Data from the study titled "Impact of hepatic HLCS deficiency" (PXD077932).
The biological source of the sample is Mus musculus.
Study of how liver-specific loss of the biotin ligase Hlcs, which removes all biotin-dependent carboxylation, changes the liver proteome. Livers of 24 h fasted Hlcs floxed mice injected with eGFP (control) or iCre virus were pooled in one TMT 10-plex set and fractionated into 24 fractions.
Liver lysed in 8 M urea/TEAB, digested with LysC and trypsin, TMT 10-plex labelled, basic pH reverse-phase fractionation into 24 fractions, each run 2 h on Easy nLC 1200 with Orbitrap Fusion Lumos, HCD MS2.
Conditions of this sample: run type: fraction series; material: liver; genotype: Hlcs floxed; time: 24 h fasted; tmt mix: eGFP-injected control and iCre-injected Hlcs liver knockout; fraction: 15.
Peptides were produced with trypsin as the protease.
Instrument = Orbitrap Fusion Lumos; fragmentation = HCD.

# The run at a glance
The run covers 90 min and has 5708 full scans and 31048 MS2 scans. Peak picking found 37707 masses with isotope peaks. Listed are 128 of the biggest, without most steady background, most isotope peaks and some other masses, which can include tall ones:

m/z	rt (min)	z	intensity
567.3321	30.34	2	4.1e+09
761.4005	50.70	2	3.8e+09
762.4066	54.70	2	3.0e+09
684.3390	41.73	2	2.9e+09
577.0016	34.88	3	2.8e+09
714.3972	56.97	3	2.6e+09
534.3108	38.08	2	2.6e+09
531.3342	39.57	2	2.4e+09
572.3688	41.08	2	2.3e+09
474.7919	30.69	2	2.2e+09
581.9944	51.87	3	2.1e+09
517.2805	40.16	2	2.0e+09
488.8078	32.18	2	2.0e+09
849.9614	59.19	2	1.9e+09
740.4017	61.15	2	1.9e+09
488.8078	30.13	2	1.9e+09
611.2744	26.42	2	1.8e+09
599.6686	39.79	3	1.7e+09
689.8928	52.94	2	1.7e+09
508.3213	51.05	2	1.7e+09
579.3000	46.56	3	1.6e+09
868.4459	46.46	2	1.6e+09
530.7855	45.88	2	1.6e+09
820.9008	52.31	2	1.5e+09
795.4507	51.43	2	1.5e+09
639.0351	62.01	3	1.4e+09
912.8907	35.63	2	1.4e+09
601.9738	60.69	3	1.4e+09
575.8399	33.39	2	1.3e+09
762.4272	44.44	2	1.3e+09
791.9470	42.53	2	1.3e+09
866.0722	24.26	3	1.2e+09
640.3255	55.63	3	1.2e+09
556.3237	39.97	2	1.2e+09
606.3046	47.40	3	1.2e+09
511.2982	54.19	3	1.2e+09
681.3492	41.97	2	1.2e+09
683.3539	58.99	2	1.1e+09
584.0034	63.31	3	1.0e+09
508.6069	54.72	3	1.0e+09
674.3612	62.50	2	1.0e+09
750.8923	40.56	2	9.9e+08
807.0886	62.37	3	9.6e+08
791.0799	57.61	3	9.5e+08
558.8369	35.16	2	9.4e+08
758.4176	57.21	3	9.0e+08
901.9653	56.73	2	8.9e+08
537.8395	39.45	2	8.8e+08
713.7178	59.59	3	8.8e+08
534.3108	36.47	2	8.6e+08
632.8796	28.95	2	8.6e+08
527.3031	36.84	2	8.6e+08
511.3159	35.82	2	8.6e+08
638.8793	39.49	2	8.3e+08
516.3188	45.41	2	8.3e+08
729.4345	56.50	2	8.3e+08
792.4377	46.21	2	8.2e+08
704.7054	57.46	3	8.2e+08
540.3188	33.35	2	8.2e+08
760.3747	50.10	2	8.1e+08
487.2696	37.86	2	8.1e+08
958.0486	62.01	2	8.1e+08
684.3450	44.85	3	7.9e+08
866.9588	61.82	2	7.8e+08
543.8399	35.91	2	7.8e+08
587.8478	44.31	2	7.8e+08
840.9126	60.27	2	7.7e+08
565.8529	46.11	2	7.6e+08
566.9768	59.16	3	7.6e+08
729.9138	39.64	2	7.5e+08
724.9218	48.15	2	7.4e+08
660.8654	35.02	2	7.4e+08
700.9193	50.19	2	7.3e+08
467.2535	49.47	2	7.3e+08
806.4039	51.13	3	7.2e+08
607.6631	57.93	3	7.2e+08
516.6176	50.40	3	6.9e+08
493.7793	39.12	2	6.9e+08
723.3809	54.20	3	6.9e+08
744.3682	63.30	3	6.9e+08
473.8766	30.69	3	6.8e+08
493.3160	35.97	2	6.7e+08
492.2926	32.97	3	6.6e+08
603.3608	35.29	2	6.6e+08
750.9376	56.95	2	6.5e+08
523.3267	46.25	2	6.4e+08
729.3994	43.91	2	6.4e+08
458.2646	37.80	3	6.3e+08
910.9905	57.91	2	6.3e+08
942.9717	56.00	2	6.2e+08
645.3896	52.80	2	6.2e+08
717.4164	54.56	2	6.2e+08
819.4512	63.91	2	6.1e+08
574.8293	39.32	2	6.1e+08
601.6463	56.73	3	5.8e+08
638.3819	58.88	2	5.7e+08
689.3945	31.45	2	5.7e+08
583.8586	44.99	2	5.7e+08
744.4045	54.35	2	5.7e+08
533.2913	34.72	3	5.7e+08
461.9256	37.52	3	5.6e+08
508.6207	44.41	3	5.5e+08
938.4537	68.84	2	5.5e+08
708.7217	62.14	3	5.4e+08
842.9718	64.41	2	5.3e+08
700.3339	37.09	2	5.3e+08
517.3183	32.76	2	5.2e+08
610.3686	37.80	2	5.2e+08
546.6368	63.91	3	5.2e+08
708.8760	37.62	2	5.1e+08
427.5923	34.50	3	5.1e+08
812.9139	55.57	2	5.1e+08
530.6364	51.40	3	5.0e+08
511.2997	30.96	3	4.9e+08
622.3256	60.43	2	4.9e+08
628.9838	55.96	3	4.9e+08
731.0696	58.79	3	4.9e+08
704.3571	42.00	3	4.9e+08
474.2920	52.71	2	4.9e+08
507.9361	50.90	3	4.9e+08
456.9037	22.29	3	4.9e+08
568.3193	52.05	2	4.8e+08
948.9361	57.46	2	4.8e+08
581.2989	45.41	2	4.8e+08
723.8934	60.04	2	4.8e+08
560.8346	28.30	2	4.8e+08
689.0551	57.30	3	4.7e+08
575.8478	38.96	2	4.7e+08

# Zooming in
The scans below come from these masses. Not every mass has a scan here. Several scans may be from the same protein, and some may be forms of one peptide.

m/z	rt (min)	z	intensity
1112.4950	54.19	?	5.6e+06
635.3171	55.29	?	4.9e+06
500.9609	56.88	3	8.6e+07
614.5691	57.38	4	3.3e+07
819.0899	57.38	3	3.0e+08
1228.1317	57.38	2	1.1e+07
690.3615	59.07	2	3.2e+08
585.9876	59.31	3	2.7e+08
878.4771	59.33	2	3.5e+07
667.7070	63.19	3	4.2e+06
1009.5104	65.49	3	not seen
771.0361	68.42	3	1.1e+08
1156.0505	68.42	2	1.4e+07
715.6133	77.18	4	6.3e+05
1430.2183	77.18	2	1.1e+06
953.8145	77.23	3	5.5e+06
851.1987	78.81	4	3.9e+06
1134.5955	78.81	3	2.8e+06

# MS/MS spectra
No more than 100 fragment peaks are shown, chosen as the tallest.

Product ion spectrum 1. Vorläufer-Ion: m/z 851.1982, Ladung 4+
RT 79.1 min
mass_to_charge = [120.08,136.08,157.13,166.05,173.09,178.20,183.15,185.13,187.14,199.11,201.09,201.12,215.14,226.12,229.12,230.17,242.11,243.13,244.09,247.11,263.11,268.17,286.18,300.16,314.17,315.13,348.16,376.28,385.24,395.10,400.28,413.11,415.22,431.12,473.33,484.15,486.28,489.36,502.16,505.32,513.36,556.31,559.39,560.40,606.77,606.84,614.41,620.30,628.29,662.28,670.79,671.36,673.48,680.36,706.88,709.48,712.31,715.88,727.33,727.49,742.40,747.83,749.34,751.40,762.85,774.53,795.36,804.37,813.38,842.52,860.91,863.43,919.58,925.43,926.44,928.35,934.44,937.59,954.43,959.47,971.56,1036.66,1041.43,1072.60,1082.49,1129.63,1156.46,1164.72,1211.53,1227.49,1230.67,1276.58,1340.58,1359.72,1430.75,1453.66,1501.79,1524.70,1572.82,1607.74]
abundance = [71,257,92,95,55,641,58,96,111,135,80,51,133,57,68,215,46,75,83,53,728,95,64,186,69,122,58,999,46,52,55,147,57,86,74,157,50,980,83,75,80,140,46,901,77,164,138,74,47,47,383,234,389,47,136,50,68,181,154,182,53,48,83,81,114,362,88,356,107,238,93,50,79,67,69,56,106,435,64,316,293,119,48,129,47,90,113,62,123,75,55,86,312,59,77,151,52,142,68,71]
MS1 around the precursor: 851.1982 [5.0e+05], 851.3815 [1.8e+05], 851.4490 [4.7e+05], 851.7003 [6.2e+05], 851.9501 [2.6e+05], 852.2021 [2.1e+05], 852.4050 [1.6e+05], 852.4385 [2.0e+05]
Sequence: LADLM(+15.99)EQHQEELATIEALDAGAVYTLALK(+229.16)
How sure: good
Peak labels:
ion	m/z
y1	376.28
y2	489.36
y3	560.40
y6	937.59
y4	673.48
b11++	670.79
y5	774.53
b14-H2O++	804.37
b11	1340.58
imm(Y)	136.08
whole tag	230.17
b3	300.16
b12++	727.33
b12	1453.66
b13	1524.70
internal TI	215.14
b10	1211.53
internal DAGA	315.13
y7	1036.66
b13++	762.85
internal TI-CO	187.14
b14++	813.38
b16++	934.44
b2	185.13
internal LAT-H2O	268.17
b15-H2O++	860.91
a2	157.13
b11-CH4SO	1276.58
internal DAG	244.09
internal EA	201.09
y6-H2O	919.58
internal EL	243.13
b14-H2O	1607.74
a8	926.44
internal ELA	314.17
internal DL	229.12
b16-H2O++	925.43
internal LAT	286.18
b8	954.43
y9	1164.72
internal ELAT	415.22
internal AT	173.09
internal DL-CO	201.12
b9	1082.49
b11-NH3++	662.28

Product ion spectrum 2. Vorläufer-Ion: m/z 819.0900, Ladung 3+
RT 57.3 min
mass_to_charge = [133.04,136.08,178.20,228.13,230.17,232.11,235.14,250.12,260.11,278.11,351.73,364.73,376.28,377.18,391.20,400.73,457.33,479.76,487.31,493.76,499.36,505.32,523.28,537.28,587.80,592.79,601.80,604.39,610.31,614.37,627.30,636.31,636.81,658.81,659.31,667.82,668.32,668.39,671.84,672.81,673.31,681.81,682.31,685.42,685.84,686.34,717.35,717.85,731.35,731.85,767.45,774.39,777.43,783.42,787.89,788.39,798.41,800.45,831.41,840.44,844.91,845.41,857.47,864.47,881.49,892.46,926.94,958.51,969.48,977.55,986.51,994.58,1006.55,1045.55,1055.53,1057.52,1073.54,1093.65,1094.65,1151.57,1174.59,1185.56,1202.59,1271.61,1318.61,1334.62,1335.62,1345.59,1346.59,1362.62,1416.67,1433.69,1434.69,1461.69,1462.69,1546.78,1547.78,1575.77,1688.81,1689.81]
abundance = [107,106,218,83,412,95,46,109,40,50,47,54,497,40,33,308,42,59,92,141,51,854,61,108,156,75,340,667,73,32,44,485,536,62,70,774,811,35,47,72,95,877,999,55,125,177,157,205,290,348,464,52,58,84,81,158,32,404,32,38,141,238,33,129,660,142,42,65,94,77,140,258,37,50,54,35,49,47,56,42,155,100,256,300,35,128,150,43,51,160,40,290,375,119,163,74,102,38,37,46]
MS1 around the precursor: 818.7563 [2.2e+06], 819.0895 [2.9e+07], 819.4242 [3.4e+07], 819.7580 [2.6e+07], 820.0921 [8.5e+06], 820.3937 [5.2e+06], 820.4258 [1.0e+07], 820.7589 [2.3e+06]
Sequence: (+229.16)-LRGEDGESEC(+57.02)VINYVEK(+229.16)
How sure: firm
Peak labels:
ion	m/z
b10++ isotope	682.31
b10++	681.81
y2	505.32
y3	604.39
y5	881.49
y1	376.28
y4	767.45
whole tag	230.17
b5	800.45
a11 isotope	1434.69
b11++ isotope	731.85
b9++	601.80
b5++	400.73
a11	1433.69
b11++	731.35
y6	994.58
b9	1202.59
b13++ isotope	845.41
b11 isotope	1462.69
b10	1362.62
a9	1174.59
a10 isotope	1335.62
b13++	844.91
b7++	493.76
b7	986.51
y5-NH3	864.47
a10	1334.62
b11	1461.69
internal NY-CO	250.12
b8++	537.28
imm(C(cam))	133.04
imm(Y)	136.08
b9-NH3	1185.56
internal C(+57.02)V-CO	232.11
b10-H2O++ isotope	673.31
b7-NH3	969.48
y2-H2O	487.31
b5-NH3	783.42
internal IN	228.13
b12++	787.89
y6-NH3	977.55
b9-H2O++	592.79
b10-H2O++	672.81
a7	958.51
y7 isotope	1094.65
b4	685.42
b8-H2O	1055.53
b2	499.36
b10-NH3 isotope	1346.59
a8	1045.55
internal NY	278.11
b8	1073.54
y7	1093.65
b13 isotope	1689.81
b10-NH3	1345.59
internal C(+57.02)V	260.11
internal NYV	377.18
b6-NH3	840.44
b13	1688.81
b4-NH3	668.39
internal INY	391.20
b6	857.47

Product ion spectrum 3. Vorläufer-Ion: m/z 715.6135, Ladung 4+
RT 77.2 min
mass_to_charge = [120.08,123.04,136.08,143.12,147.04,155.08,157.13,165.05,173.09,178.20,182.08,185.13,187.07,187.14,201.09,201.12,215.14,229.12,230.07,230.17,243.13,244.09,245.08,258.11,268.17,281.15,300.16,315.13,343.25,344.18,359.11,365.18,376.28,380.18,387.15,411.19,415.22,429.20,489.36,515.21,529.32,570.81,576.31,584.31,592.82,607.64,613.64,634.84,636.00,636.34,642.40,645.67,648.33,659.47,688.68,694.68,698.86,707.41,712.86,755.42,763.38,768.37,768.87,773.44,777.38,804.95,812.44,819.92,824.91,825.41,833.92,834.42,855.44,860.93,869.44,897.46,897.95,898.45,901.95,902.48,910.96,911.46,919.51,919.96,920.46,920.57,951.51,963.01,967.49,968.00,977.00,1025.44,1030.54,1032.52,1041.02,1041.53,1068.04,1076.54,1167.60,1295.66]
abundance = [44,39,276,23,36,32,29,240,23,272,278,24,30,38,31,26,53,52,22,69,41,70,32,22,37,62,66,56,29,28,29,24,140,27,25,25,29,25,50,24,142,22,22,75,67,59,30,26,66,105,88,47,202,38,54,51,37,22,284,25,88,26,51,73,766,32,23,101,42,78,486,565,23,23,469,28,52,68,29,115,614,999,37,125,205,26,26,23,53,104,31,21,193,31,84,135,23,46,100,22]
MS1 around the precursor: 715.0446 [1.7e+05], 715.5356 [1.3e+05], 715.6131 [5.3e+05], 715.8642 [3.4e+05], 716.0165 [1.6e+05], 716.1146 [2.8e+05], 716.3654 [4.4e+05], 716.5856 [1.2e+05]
Sequence: (+229.16)-LADLMEQHQEELATIEALDAGAVY
How sure: firm
Peak labels:
ion	m/z
b14-H2O++ isotope	911.46
b11++	777.38
b14-H2O++	910.96
b12++ isotope	834.42
b12++	833.92
b13++	869.44
b10++	712.86
y1	182.08
imm(Y)	136.08
b14++ isotope	920.46
b9++	648.33
b7	1030.54
b3	529.32
b16++ isotope	1041.53
b14++	919.96
b6	902.48
b15-H2O++ isotope	968.00
b8	1167.60
b4	642.40
b16++	1041.02
b12-NH3++	825.41
b8++	584.31
b5	773.44
internal DAG	244.09
whole tag	230.17
internal ADL	300.16
y2	281.15
internal DAGA	315.13
b15-H2O++	967.49
internal TI	215.14
internal DL	229.12
b11-NH3++	768.87
b17++	1076.54
b12-H2O++	824.91
internal EL	243.13
internal TI-CO	187.14
internal AT-H2O	155.08
internal EA	201.09
internal AD	187.07
internal ELAT	415.22
internal LA-CO	157.13
b1	343.25
internal TIE	344.18
b11-H2O++	768.37
internal DL-CO	201.12
internal QEE	387.15
internal EALD	429.20
internal LA	185.13
b13-NH3++	860.93
internal AT	173.09
internal EQ	258.11
b9	1295.66

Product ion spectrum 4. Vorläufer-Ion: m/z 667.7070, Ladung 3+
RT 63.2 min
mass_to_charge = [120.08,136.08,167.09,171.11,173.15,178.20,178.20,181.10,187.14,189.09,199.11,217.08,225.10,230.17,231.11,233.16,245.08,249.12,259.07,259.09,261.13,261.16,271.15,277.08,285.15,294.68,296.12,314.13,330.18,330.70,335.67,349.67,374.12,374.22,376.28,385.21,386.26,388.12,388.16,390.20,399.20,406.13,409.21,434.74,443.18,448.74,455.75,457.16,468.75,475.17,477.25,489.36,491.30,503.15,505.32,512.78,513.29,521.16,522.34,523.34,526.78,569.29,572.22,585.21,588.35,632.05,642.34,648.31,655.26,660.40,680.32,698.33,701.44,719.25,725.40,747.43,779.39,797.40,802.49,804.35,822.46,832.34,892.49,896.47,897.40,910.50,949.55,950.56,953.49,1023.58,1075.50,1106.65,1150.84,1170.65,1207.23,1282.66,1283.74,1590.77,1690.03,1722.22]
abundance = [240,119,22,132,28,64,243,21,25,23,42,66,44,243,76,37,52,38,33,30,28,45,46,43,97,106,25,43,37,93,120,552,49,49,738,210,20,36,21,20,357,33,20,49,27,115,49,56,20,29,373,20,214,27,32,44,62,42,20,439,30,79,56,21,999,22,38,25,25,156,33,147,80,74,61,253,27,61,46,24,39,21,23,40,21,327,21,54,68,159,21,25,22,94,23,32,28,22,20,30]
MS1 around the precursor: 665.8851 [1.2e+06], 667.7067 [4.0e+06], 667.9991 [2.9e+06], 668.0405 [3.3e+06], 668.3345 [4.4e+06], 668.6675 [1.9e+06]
Sequence: (+229.16)-EGH(+15.99)EVVGVFTIPDK(+229.16)
How sure: fair
Peak labels:
ion	m/z
y3	588.35
y1	376.28
b4++	349.67
b7++	477.25
b5++	399.20
whole tag	230.17
imm(F)	120.08
y2	491.30
internal EVVG	385.21
b4	698.33
b6++	448.74
y3++	294.68
b3++	285.15
y4	701.44
b3	569.29
internal FT-H2O	231.11
b7	953.49
b5	797.40
y5	802.49
b6	896.47
internal FT	249.12
b4-H2O	680.32
b10-H2O	1282.66
b8++	526.78
b5-H2O	779.39
y6	949.55
b5-H2O++	390.20

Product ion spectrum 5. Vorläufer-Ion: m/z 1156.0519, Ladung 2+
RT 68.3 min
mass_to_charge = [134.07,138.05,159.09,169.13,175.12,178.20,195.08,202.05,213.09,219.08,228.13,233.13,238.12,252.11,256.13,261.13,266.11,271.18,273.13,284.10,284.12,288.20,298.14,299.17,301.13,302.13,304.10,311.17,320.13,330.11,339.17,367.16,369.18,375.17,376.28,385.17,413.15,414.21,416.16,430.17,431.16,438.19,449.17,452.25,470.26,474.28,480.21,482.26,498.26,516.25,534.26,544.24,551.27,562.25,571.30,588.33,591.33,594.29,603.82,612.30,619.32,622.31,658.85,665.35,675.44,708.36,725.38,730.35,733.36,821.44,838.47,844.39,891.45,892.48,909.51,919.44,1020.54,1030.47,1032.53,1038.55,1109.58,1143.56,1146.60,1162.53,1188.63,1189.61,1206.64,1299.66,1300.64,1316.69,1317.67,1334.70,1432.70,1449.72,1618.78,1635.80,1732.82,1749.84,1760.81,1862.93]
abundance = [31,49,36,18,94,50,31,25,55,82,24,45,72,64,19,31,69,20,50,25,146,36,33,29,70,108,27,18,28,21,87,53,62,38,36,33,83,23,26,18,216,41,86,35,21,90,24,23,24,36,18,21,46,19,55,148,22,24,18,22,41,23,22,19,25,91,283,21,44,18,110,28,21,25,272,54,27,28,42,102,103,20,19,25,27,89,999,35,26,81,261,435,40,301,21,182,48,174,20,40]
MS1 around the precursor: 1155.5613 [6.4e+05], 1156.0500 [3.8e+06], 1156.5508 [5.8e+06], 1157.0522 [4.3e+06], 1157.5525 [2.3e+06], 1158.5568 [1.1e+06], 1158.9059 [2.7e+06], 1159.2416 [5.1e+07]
Sequence: ETAM(+15.99)INWDQPAEAIHNWIR
How sure: firm
Peak labels:
ion	m/z
y10	1206.64
y11	1334.70
y12	1449.72
y5	725.38
y7	909.51
y11-NH3	1317.67
b4-H2O	431.16
y13	1635.80
y14	1749.84
y4	588.33
b3-H2O	284.12
y6	838.47
b3	302.13
y9	1109.58
y8	1038.55
y1	175.12
y5-NH3	708.36
y3	474.28
y10-NH3	1189.61
b4	449.17
internal AM(+15.99)	219.08
y11-H2O	1316.69
internal NW	301.13
internal HN	252.11
internal PAEA	369.18
y4-NH3	571.30
b2-H2O	213.09
internal NW-CO	273.13
y14-NH3	1732.82
internal IHNW	551.27
internal M(+15.99)I-CO	233.13
internal HNW	438.19
internal PAEAIH	619.32
y12-NH3	1432.70
y15	1862.93
internal M(+15.99)IN	375.17
y2	288.20
imm(W)	159.09
b4-CH4SO	385.17
internal PAE	298.14
internal M(+15.99)I	261.13
internal TAM(+15.99)	320.13
y8-H2O	1020.54
y10-H2O	1188.63
internal NWD	416.16
y7-NH3	892.48
internal IN	228.13
b5-CH4SO	498.26
internal PAEAI	482.26
internal INW	414.21
b6-CH4SO	612.30
y11-H2O++	658.85
y13-NH3	1618.78
b5-H2O	544.24
y2-NH3	271.18
b5	562.25
y6-NH3	821.44
internal WDQ	430.17
a5	534.26
y10++	603.82

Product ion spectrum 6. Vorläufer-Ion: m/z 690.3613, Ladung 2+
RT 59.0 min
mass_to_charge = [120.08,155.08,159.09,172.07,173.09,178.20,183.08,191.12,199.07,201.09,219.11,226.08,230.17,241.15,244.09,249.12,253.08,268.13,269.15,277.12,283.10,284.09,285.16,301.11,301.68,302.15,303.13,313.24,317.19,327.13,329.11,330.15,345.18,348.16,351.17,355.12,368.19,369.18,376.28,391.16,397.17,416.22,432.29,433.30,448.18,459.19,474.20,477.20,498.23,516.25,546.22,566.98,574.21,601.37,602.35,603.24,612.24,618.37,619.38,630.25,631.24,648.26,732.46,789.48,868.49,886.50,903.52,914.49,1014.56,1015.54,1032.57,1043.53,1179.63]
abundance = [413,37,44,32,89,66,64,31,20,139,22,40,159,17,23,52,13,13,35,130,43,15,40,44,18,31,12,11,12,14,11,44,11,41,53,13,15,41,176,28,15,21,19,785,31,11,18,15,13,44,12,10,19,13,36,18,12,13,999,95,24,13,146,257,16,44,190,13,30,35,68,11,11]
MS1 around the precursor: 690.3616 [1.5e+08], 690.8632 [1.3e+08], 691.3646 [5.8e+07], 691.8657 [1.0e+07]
Sequence: EAFENGLWGK(+229.16)
How sure: firm
Peak labels:
ion	m/z
y3	619.38
y2	433.30
imm(F)	120.08
y5	789.48
y6	903.52
y1	376.28
whole tag	230.17
y4	732.46
b2	201.09
internal FE	277.12
b6-H2O	630.25
a2	173.09
y7	1032.57
b2-H2O	183.08
internal FE-CO	249.12
internal ENG	301.11
imm(W)	159.09
b3-H2O	330.15
y6-NH3	886.50
internal ENG-H2O	283.10
b3	348.16
internal EN-H2O	226.08
internal NGL	285.16
y3-NH3	602.35
y7-NH3	1015.54
internal NG	172.07
internal FENG	448.18
internal AF-CO	191.12
y7-H2O	1014.56
internal FEN	391.16
b6-NH3	631.24
internal EN	244.09
internal AF	219.11
b5-NH3	574.21
b4	477.20
y3-H2O	601.37
b6	648.26
b4-H2O	459.19
y8	1179.63

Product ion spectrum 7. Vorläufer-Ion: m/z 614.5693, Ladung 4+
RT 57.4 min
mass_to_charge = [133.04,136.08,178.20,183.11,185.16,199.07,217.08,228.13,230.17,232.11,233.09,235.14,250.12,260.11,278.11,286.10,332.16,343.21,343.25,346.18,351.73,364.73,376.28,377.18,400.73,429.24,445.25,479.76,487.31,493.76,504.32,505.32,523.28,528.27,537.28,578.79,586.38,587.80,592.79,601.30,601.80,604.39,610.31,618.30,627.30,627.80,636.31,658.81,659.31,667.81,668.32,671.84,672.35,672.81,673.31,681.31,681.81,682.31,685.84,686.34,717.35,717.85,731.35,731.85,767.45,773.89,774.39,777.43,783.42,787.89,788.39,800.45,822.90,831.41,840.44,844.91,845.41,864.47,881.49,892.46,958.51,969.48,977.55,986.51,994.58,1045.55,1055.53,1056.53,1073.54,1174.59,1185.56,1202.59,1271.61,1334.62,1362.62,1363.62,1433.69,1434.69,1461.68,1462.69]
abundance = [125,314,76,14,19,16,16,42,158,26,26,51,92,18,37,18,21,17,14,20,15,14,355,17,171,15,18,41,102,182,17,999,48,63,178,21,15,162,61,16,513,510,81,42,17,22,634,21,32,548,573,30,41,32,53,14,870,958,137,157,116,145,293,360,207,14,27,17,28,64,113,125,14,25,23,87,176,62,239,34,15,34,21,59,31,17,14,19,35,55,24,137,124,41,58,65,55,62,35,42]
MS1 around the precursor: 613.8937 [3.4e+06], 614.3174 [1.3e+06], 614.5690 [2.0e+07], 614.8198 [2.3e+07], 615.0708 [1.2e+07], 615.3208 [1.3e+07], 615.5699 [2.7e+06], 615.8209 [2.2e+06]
The same neutral mass as scan 2, in a different charge state and at about the same time. Recurring here: that scan's b12++, b13++, y1, y2, y3, y4, y5 and y6.
Sequence: (+229.16)-LRGEDGESEC(+57.02)VINYVEK(+229.16)
How sure: firm
Peak labels:
ion	m/z
y2	505.32
b10++ isotope	682.31
b10++	681.81
b9++	601.80
y3	604.39
b11++ isotope	731.85
y1	376.28
imm(Y)	136.08
b11++	731.35
y5	881.49
y4	767.45
b7++	493.76
b8++	537.28
b13++ isotope	845.41
b5++	400.73
whole tag	230.17
b9	1202.59
b5	800.45
imm(C(cam))	133.04
b12++ isotope	788.39
y2-H2O	487.31
internal NY-CO	250.12
b13++	844.91
prec-NH3++++	610.31
b10 isotope	1363.62
b12++	787.89
b8-H2O++	528.27
a11 isotope	1434.69
y5-NH3	864.47
b9-H2O++	592.79
b7	986.51
b10	1362.62
a11	1433.69
a9	1174.59
b11 isotope	1462.69
internal IN	228.13
a10	1334.62
internal NY	278.11
b8	1073.54
b11	1461.68
b7-NH3	969.48
b10-H2O++	672.81
y6	994.58
b5-NH3	783.42
internal C(+57.02)V-CO	232.11
b9-NH3	1185.56
b6-NH3	840.44
y6-NH3	977.55
b8-NH3	1056.53
internal C(+57.02)V	260.11
b4++	343.21
internal NYV	377.18
a8	1045.55
internal ES-H2O	199.07
internal ES	217.08
a7	958.51
y3-H2O	586.38
b6++	429.24
b8-H2O	1055.53
b1	343.25

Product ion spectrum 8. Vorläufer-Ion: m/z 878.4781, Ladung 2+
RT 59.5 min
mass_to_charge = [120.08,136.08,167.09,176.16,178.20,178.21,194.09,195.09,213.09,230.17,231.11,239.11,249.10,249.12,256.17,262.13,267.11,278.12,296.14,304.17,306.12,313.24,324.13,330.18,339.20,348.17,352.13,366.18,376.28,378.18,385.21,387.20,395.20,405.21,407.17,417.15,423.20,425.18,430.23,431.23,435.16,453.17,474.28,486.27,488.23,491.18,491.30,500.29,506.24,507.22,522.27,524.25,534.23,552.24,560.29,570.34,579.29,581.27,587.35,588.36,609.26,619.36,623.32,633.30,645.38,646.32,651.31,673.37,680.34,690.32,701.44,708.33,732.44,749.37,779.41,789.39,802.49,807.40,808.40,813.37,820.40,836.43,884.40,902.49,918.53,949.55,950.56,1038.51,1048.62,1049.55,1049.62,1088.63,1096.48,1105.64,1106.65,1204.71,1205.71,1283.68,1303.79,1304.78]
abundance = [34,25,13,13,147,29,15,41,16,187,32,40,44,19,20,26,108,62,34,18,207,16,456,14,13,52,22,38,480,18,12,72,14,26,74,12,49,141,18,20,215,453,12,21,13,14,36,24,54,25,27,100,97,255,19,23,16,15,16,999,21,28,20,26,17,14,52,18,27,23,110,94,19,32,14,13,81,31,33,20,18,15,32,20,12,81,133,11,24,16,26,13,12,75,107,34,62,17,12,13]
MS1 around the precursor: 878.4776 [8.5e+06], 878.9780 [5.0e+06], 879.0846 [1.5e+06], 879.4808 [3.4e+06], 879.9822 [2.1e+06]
Sequence: EGHEVVGVFTIPDK(+229.16)
How sure: firm
Peak labels:
ion	m/z
y3	588.36
y1	376.28
b3	324.13
b4	453.17
b5	552.24
b4-H2O	435.16
b3-H2O	306.12
whole tag	230.17
a4	425.18
y4	701.44
internal HE	267.11
a5	524.25
b5-H2O	534.23
b7	708.33
y5	802.49
y6	949.55
y8	1105.64
b6	651.31
internal HEV-H2O	348.17
internal GHEV	423.20
internal HE-H2O	249.10
internal GH	195.09
internal HE-CO	239.11
internal HEV	366.18
y2	491.30
imm(F)	120.08
a3	296.14
y9	1204.71
internal FT-H2O	231.11
b8	807.40
a7	680.34
internal GVFT	405.21
y7 isotope	1049.62
b6-H2O	633.30
y7	1048.62
b7-H2O	690.32
y3-H2O	570.34
internal VVG	256.17
a6	623.32
internal FT	249.12
internal GVF	304.17
internal PD	213.09
a8	779.41
b8-H2O	789.39
internal GH-CO	167.09
internal EVVG	385.21
y2-NH3	474.28
y10	1303.79

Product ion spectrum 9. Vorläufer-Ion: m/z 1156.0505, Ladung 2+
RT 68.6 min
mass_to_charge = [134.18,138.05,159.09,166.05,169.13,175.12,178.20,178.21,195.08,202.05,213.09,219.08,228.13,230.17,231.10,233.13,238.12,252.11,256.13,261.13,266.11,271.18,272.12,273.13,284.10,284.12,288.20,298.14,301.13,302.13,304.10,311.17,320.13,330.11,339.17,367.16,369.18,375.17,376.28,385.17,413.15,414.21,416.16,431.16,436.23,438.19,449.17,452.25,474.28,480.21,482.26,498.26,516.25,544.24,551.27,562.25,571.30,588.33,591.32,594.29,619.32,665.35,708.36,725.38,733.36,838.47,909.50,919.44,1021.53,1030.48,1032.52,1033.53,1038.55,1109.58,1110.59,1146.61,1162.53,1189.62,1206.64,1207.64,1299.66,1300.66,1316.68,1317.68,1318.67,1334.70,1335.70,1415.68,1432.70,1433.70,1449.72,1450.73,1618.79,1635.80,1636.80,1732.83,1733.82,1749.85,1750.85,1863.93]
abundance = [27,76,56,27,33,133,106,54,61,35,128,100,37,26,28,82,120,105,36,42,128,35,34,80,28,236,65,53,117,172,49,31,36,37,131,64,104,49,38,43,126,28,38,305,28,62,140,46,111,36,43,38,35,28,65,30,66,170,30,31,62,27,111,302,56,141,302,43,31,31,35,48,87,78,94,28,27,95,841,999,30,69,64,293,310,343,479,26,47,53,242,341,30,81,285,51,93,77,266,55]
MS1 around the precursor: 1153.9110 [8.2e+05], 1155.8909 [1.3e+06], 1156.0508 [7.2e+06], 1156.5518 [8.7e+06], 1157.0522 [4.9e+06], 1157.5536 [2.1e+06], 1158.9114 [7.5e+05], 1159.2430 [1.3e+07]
Same precursor as scan 5 and at about the same time. The peaks in common include scan 5's y7, y8, y9, y10, y11, y12, y13 and y14.
Sequence: ETAM(+15.99)INWDQPAEAIHNWIR
How sure: firm
Peak labels:
ion	m/z
y10 isotope	1207.64
y10	1206.64
y11 isotope	1335.70
y11	1334.70
y12 isotope	1450.73
y11-NH3 isotope	1318.67
b4-H2O	431.16
y7	909.50
y5	725.38
y11-NH3	1317.68
y12	1449.72
b3-H2O	284.12
b3	302.13
y4	588.33
y6	838.47
b4	449.17
y1	175.12
b2-H2O	213.09
internal NW	301.13
y5-NH3	708.36
y3	474.28
internal HN	252.11
internal PAEA	369.18
internal AM(+15.99)	219.08
y10-NH3	1189.62
y9 isotope	1110.59
y14-NH3 isotope	1733.82
y8	1038.55
internal M(+15.99)I-CO	233.13
y13	1635.80
internal NW-CO	273.13
y9	1109.58
y14	1749.85
y4-NH3	571.30
y2	288.20
internal IHNW	551.27
y11-H2O	1316.68
internal PAEAIH	619.32
internal HNW	438.19
imm(W)	159.09
internal PAE	298.14
y12-NH3 isotope	1433.70
y14-NH3	1732.83
internal M(+15.99)IN	375.17
y12-NH3	1432.70
internal PAEAI	482.26
b4-CH4SO	385.17
internal M(+15.99)I	261.13
internal NWD	416.16
b5-CH4SO	498.26
internal IN	228.13
internal TAM(+15.99)	320.13
y2-NH3	271.18
internal AEA	272.12
b5	562.25
y13-NH3	1618.79
internal INW	414.21
b5-H2O	544.24
b2	231.10
internal AIHN	436.23

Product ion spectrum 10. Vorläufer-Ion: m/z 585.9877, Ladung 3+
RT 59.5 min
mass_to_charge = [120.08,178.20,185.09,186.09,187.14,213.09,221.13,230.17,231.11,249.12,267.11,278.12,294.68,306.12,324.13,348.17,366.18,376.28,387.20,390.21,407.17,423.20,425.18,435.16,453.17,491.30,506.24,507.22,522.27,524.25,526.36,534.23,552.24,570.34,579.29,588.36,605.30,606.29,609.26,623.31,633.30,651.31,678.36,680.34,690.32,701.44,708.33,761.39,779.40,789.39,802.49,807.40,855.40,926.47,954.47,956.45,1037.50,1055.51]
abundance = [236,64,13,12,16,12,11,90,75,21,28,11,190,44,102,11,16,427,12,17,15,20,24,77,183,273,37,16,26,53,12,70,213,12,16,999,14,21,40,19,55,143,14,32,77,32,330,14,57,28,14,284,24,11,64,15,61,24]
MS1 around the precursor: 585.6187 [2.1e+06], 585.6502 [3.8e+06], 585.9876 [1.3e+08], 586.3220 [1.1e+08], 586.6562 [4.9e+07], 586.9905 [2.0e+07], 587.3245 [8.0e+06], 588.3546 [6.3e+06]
Same neutral mass as scan 8, at another charge and at about the same time. The peaks in common include that scan's b6, b7, b8, y1, y2, y3, y4 and y5.
Sequence: EGHEVVGVFTIPDK(+229.16)
How sure: firm
Peak labels:
ion	m/z
y3	588.36
y1	376.28
b7	708.33
b8	807.40
y2	491.30
imm(F)	120.08
b5	552.24
y3++	294.68
b4	453.17
b6	651.31
b3	324.13
whole tag	230.17
b7-H2O	690.32
b4-H2O	435.16
internal FT-H2O	231.11
b5-H2O	534.23
b9	954.47
b10-H2O	1037.50
a8	779.40
b6-H2O	633.30
a5	524.25
b3-H2O	306.12
y4	701.44
a7	680.34
b8-H2O	789.39
internal HE	267.11
b10	1055.51
a4	425.18
internal FT	249.12
internal GHEV	423.20
a6	623.31
internal HEV	366.18
y5	802.49
internal PD-CO	185.09
y3-H2O	570.34
internal PD	213.09
internal HEV-H2O	348.17
a9	926.47
internal FT-CO	221.13

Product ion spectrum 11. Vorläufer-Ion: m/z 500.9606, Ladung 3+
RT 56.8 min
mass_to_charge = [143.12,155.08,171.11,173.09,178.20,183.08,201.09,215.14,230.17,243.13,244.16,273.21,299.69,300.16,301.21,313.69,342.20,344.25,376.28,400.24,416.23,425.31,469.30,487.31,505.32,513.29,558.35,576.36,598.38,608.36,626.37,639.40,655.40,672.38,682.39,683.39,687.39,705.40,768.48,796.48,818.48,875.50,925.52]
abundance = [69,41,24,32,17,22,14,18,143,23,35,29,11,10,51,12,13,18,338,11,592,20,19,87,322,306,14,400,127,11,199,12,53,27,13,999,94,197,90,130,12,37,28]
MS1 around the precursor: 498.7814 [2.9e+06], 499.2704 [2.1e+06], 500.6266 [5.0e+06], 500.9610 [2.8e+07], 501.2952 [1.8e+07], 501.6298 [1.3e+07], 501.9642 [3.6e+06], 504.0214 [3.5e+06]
Sequence: (+229.16)-ADPLGLEAEK(+229.16)
How sure: firm
Peak labels:
ion	m/z
b5	683.39
b2	416.23
y3	576.36
y1	376.28
y2	505.32
b3	513.29
b4	626.37
y4	705.40
whole tag	230.17
b6	796.48
a4	598.38
y4-H2O	687.39
a6	768.48
y2-H2O	487.31
internal LG-CO	143.12
a5	655.40
b1	301.21
y6	875.50
y2-H2O++	244.16
internal EA-CO	173.09
a1	273.21
b7	925.52
internal LG	171.11
internal LE	243.13
internal EA-H2O	183.08
internal LE-CO	215.14
y3-H2O	558.35
internal EA	201.09
y5	818.48
b4-H2O	608.36
internal GLE	300.16

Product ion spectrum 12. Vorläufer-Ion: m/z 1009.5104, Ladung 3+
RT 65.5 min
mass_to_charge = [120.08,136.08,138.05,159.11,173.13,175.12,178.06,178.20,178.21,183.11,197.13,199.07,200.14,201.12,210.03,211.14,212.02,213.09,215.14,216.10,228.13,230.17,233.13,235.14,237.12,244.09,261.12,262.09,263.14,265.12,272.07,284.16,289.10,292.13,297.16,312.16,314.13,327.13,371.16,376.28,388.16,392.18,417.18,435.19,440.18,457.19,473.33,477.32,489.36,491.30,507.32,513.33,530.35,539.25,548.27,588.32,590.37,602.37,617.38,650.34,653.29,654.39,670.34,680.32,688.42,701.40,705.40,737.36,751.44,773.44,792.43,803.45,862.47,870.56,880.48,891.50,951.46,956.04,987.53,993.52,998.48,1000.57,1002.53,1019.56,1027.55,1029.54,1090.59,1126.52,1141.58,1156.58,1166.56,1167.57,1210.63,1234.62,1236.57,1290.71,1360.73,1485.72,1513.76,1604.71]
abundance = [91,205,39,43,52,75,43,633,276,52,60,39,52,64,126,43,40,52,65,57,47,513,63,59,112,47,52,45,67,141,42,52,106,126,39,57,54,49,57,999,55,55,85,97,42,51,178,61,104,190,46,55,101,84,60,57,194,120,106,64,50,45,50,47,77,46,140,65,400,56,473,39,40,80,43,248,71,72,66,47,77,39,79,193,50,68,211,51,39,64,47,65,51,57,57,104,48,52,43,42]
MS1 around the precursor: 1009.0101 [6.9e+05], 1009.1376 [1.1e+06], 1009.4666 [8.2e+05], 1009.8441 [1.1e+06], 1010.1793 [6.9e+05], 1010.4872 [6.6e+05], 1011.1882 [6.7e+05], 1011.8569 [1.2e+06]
Sequence: TYSTINPTDGSVIC(+57.02)QVSLAQVSDVDK(+229.16)
How sure: good
Peak labels:
ion	m/z
y1	376.28
whole tag	230.17
y5	792.43
y6	891.50
y8	1090.59
imm(Y)	136.08
y3	590.37
y7	1019.56
y2	491.30
b2	265.12
y4	705.40
a2	237.12
y10	1290.71
b4-H2O	435.19
y7-NH3	1002.53
b5-H2O	548.27
b12	1236.57
internal PTDG	371.16
internal C(+57.02)QV	388.16
internal PTD	314.13
b6	680.32
prec++	1513.76

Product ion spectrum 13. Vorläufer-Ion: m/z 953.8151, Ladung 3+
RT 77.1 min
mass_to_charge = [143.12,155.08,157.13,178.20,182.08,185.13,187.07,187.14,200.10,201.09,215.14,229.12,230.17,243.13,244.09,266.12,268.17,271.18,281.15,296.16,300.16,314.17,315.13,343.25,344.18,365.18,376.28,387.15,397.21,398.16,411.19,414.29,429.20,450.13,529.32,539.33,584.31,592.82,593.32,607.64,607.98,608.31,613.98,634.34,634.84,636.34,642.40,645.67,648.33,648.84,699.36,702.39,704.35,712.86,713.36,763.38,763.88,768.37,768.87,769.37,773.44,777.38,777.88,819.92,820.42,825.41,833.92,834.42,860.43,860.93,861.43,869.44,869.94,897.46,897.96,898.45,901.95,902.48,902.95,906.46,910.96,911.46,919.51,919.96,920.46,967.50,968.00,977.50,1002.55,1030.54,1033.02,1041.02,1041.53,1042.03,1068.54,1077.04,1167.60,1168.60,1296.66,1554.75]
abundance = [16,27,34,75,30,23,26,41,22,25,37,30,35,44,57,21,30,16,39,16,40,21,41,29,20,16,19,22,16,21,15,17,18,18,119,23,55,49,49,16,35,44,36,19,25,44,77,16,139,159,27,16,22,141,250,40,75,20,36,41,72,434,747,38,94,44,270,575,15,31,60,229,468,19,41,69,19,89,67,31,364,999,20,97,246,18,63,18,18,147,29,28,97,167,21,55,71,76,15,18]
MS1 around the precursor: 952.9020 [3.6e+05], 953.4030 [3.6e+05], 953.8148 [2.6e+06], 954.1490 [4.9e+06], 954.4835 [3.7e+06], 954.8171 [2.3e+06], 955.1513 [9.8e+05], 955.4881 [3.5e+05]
Same neutral mass as scan 3, at another charge and at about the same time. The peaks in common include that scan's b10++, b11++, b12++, b13++, b14++, b16++, y1 and y2.
Sequence: (+229.16)-LADLMEQHQEELATIEALDAGAVY
How sure: firm
Peak labels:
ion	m/z
b11++ isotope	777.88
b13++ isotope	869.94
b11++	777.38
b14-H2O++	910.96
b12++	833.92
b13++	869.44
b9++ isotope	648.84
b7	1030.54
b10++	712.86
b9++	648.33
b3	529.32
b14++	919.96
b6	902.48
b4	642.40
b8 isotope	1168.60
b5	773.44
b8	1167.60
b15-NH3++	968.00
b13-NH3++ isotope	861.43
internal DAG	244.09
b8++	584.31
internal EL	243.13
internal DAGA	315.13
internal TI-CO	187.14
b11-NH3++ isotope	769.37
internal ADL	300.16
y2	281.15
internal TI	215.14
b11-NH3++	768.87
whole tag	230.17
internal LA-CO	157.13
b13-NH3++	860.93
y1	182.08
internal DL	229.12
b1	343.25
b16++	1041.02
internal AD	187.07
internal EA	201.09
internal LA	185.13
internal QEE	387.15
internal AGA	200.10
internal QH	266.12
internal ELA	314.17
internal TIE	344.18
b11-H2O++	768.37
b15-H2O++	967.50
internal EALD	429.20
a7	1002.55
b2	414.29
internal ELA-H2O	296.16
b13-H2O++	860.43

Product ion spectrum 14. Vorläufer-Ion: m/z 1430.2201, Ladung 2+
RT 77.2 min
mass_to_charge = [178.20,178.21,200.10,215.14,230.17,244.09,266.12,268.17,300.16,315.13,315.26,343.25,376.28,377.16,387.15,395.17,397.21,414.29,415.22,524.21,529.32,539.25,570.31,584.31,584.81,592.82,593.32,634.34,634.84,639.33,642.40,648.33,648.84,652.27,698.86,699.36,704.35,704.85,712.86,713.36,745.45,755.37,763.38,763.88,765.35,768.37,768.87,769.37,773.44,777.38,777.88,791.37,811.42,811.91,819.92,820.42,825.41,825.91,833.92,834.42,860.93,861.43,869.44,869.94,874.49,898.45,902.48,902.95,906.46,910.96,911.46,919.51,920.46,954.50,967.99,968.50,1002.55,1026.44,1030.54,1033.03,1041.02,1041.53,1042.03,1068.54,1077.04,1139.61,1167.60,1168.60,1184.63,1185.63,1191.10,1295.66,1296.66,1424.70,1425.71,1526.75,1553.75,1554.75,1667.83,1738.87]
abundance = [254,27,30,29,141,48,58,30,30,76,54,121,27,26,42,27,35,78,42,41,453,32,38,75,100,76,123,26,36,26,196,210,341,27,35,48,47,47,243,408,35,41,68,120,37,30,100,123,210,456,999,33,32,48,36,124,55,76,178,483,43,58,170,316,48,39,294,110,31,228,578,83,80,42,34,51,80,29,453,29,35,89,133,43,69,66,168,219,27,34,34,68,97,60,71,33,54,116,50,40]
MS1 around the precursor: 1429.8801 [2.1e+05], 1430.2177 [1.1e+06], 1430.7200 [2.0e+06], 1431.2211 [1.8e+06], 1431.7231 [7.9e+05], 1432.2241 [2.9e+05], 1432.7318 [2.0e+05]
Same neutral mass as scan 3, in a different charge state and at about the same time. Shared peaks include scan 3's b5, b6, b7, b8, b9, b12++, b13++ and b16++.
Sequence: (+229.16)-LADLMEQHQEELATIEALDAGAVY
How sure: firm
Peak labels:
ion	m/z
b7	1030.54
b3	529.32
b13++ isotope	869.94
b6	902.48
b14-H2O++	910.96
b8 isotope	1168.60
b5	773.44
b4	642.40
b12++	833.92
b13++	869.44
b8	1167.60
whole tag	230.17
b1	343.25
b9 isotope	1296.66
a7	1002.55
b2	414.29
b12-NH3++ isotope	825.91
internal DAGA	315.13
b10 isotope	1425.71
b9	1295.66
a8	1139.61
b10	1424.70
b13-NH3++ isotope	861.43
b12-NH3++	825.41
a1	315.26
b11	1553.75
b15-NH3++ isotope	968.50
a6	874.49
internal DAG	244.09
b13-NH3++	860.93
internal QEE	387.15
internal ELAT	415.22
internal HQEE	524.21
a5	745.45
b16++	1041.02
b15-NH3++	967.99
internal AGA	200.10
internal ADL	300.16
internal EQH	395.17
internal EQH-H2O	377.16

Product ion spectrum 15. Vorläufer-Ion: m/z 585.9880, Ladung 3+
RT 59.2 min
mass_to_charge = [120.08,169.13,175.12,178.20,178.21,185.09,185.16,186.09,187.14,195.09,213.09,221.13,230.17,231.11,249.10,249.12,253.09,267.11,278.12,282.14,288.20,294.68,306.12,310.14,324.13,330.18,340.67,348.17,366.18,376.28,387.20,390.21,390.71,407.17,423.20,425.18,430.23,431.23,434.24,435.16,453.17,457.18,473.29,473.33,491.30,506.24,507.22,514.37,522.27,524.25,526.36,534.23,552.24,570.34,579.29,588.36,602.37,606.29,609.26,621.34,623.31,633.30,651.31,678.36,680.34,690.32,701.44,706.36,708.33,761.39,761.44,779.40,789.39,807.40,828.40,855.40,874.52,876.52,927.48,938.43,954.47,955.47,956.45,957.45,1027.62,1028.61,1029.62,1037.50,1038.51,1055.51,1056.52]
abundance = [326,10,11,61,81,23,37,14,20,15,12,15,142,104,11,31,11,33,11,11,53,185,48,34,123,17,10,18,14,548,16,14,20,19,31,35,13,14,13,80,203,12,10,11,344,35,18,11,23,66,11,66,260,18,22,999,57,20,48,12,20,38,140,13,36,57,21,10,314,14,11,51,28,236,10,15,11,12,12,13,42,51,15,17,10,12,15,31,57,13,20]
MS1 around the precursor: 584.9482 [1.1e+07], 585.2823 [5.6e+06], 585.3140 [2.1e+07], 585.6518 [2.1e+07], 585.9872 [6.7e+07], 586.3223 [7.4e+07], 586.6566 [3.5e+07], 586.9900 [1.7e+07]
The same neutral mass as scan 8, at another charge and at about the same time. The peaks in common include that scan's b5, b6, b7, b8, y1, y2, y3 and y4.
Sequence: EGHEVVGVFTIPDK(+229.16)
How sure: firm
Peak labels:
ion	m/z
y3	588.36
y1	376.28
y2	491.30
imm(F)	120.08
b7	708.33
b5	552.24
b8	807.40
b4	453.17
y3++	294.68
whole tag	230.17
b6	651.31
b3	324.13
internal FT-H2O	231.11
b4-H2O	435.16
b5-H2O	534.23
a5	524.25
b7-H2O	690.32
a8	779.40
b3-H2O	306.12
b9	954.47
b6-H2O	633.30
a7	680.34
a4	425.18
internal HE	267.11
internal GHEV	423.20
internal FT	249.12
b10-H2O	1037.50
b8-H2O	789.39
internal PD-CO	185.09
y4	701.44
a6	623.31
internal HEV-H2O	348.17
y3-H2O	570.34
internal GH	195.09
internal FT-CO	221.13
internal HEV	366.18
b10	1055.51
internal PD	213.09
internal HE-H2O	249.10
y2-H2O	473.29

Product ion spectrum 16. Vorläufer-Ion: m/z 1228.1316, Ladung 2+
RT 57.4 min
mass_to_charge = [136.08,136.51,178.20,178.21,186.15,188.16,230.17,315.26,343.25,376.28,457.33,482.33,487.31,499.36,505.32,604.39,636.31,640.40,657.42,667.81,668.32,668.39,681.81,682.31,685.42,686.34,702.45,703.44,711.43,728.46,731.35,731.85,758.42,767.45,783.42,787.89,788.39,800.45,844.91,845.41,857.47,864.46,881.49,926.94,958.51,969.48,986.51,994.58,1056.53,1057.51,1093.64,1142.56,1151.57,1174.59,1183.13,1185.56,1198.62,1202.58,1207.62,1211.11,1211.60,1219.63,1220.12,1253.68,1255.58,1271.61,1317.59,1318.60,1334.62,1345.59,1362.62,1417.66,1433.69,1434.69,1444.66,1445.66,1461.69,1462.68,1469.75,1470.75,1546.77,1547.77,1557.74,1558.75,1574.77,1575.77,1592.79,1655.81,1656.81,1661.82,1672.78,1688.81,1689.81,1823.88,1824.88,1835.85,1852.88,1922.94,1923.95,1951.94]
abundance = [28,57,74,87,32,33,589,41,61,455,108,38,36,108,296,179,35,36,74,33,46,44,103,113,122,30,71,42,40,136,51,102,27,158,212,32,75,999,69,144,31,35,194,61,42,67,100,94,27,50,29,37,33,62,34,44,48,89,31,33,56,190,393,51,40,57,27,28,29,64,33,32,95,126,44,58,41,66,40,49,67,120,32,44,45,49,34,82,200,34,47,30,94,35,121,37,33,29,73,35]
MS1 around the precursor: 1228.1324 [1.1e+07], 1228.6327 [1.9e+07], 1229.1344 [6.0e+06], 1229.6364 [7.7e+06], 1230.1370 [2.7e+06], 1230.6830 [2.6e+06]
The same neutral mass as scan 2, in a different charge state and at about the same time. Recurring here: scan 2's b13++, y1, y2, y3, y4, y5, y6 and y7.
Sequence: (+229.16)-LRGEDGESEC(+57.02)VINYVEK(+229.16)
How sure: firm
Peak labels:
ion	m/z
b5	800.45
whole tag	230.17
y1	376.28
prec-NH3++ isotope	1220.12
y2	505.32
b5-NH3	783.42
y5	881.49
prec-NH3++	1219.63
y3	604.39
y4	767.45
a11 isotope	1434.69
b4	685.42
a12 isotope	1547.77
b10++ isotope	682.31
b2	499.36
b10++	681.81
b7	986.51
a11	1433.69
y6	994.58
b9	1202.58
y12	1655.81
a4	657.42
b13++	844.91
b7-NH3	969.48
a12	1546.77
b11 isotope	1462.68
b10-NH3	1345.59
a9	1174.59
b1	343.25
b11-NH3 isotope	1445.66
b11++	731.35
y8	1253.68
b12 isotope	1575.77
y10 isotope	1470.75
b12	1574.77
b4-NH3	668.39
b9-NH3	1185.56
b12-NH3 isotope	1558.75
b11-NH3	1444.66
a7	958.51
a1	315.26
b11	1461.69
y10	1469.75
b2-NH3	482.33
y2-H2O	487.31
y5-NH3	864.46
b10	1362.62
b12++	787.89
b12-NH3	1557.74
b6	857.47
b13	1688.81
a10	1334.62
y7	1093.64
imm(Y)	136.08

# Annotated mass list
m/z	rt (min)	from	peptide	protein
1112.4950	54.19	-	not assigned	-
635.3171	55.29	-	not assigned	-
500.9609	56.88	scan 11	(+229.16)-ADPLGLEAEK(+229.16)	Aldh1l1
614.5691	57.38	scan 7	(+229.16)-LRGEDGESEC(+57.02)VINYVEK(+229.16)	Aldh1l1
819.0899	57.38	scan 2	(+229.16)-LRGEDGESEC(+57.02)VINYVEK(+229.16)	Aldh1l1
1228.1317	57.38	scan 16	(+229.16)-LRGEDGESEC(+57.02)VINYVEK(+229.16)	Aldh1l1
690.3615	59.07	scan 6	EAFENGLWGK(+229.16)	Aldh1l1
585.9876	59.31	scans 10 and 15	EGHEVVGVFTIPDK(+229.16)	Aldh1l1
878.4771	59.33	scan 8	EGHEVVGVFTIPDK(+229.16)	Aldh1l1
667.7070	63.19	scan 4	(+229.16)-EGH(+15.99)EVVGVFTIPDK(+229.16) (uncertain)	Aldh1l1, if the peptide is right
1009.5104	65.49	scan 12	TYSTINPTDGSVIC(+57.02)QVSLAQVSDVDK(+229.16)	Aldh1l1
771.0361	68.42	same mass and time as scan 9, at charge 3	ETAM(+15.99)INWDQPAEAIHNWIR	Aldh1l1
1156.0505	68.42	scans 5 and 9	ETAM(+15.99)INWDQPAEAIHNWIR	Aldh1l1
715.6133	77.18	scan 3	(+229.16)-LADLMEQHQEELATIEALDAGAVY	Aldh1l1
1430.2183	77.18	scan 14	(+229.16)-LADLMEQHQEELATIEALDAGAVY	Aldh1l1
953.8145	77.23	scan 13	(+229.16)-LADLMEQHQEELATIEALDAGAVY	Aldh1l1
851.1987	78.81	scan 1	LADLM(+15.99)EQHQEELATIEALDAGAVYTLALK(+229.16)	Aldh1l1
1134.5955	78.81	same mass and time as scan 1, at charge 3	LADLM(+15.99)EQHQEELATIEALDAGAVYTLALK(+229.16)	Aldh1l1

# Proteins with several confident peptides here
- Scans 1, 2, 3, 5, 6, 7, 8, 9, 10, 11, 12, 13, 14, 15 and 16: 8 peptides of Cytosolic 10-formyltetrahydrofolate dehydrogenase (Aldh1l1, Q8R0Y6). These scans cover residues 22-35, 39-48, 207-225, 395-411, 438-463, 470-479 and 492-520 of its 902 residues. Scan 4 may belong here too.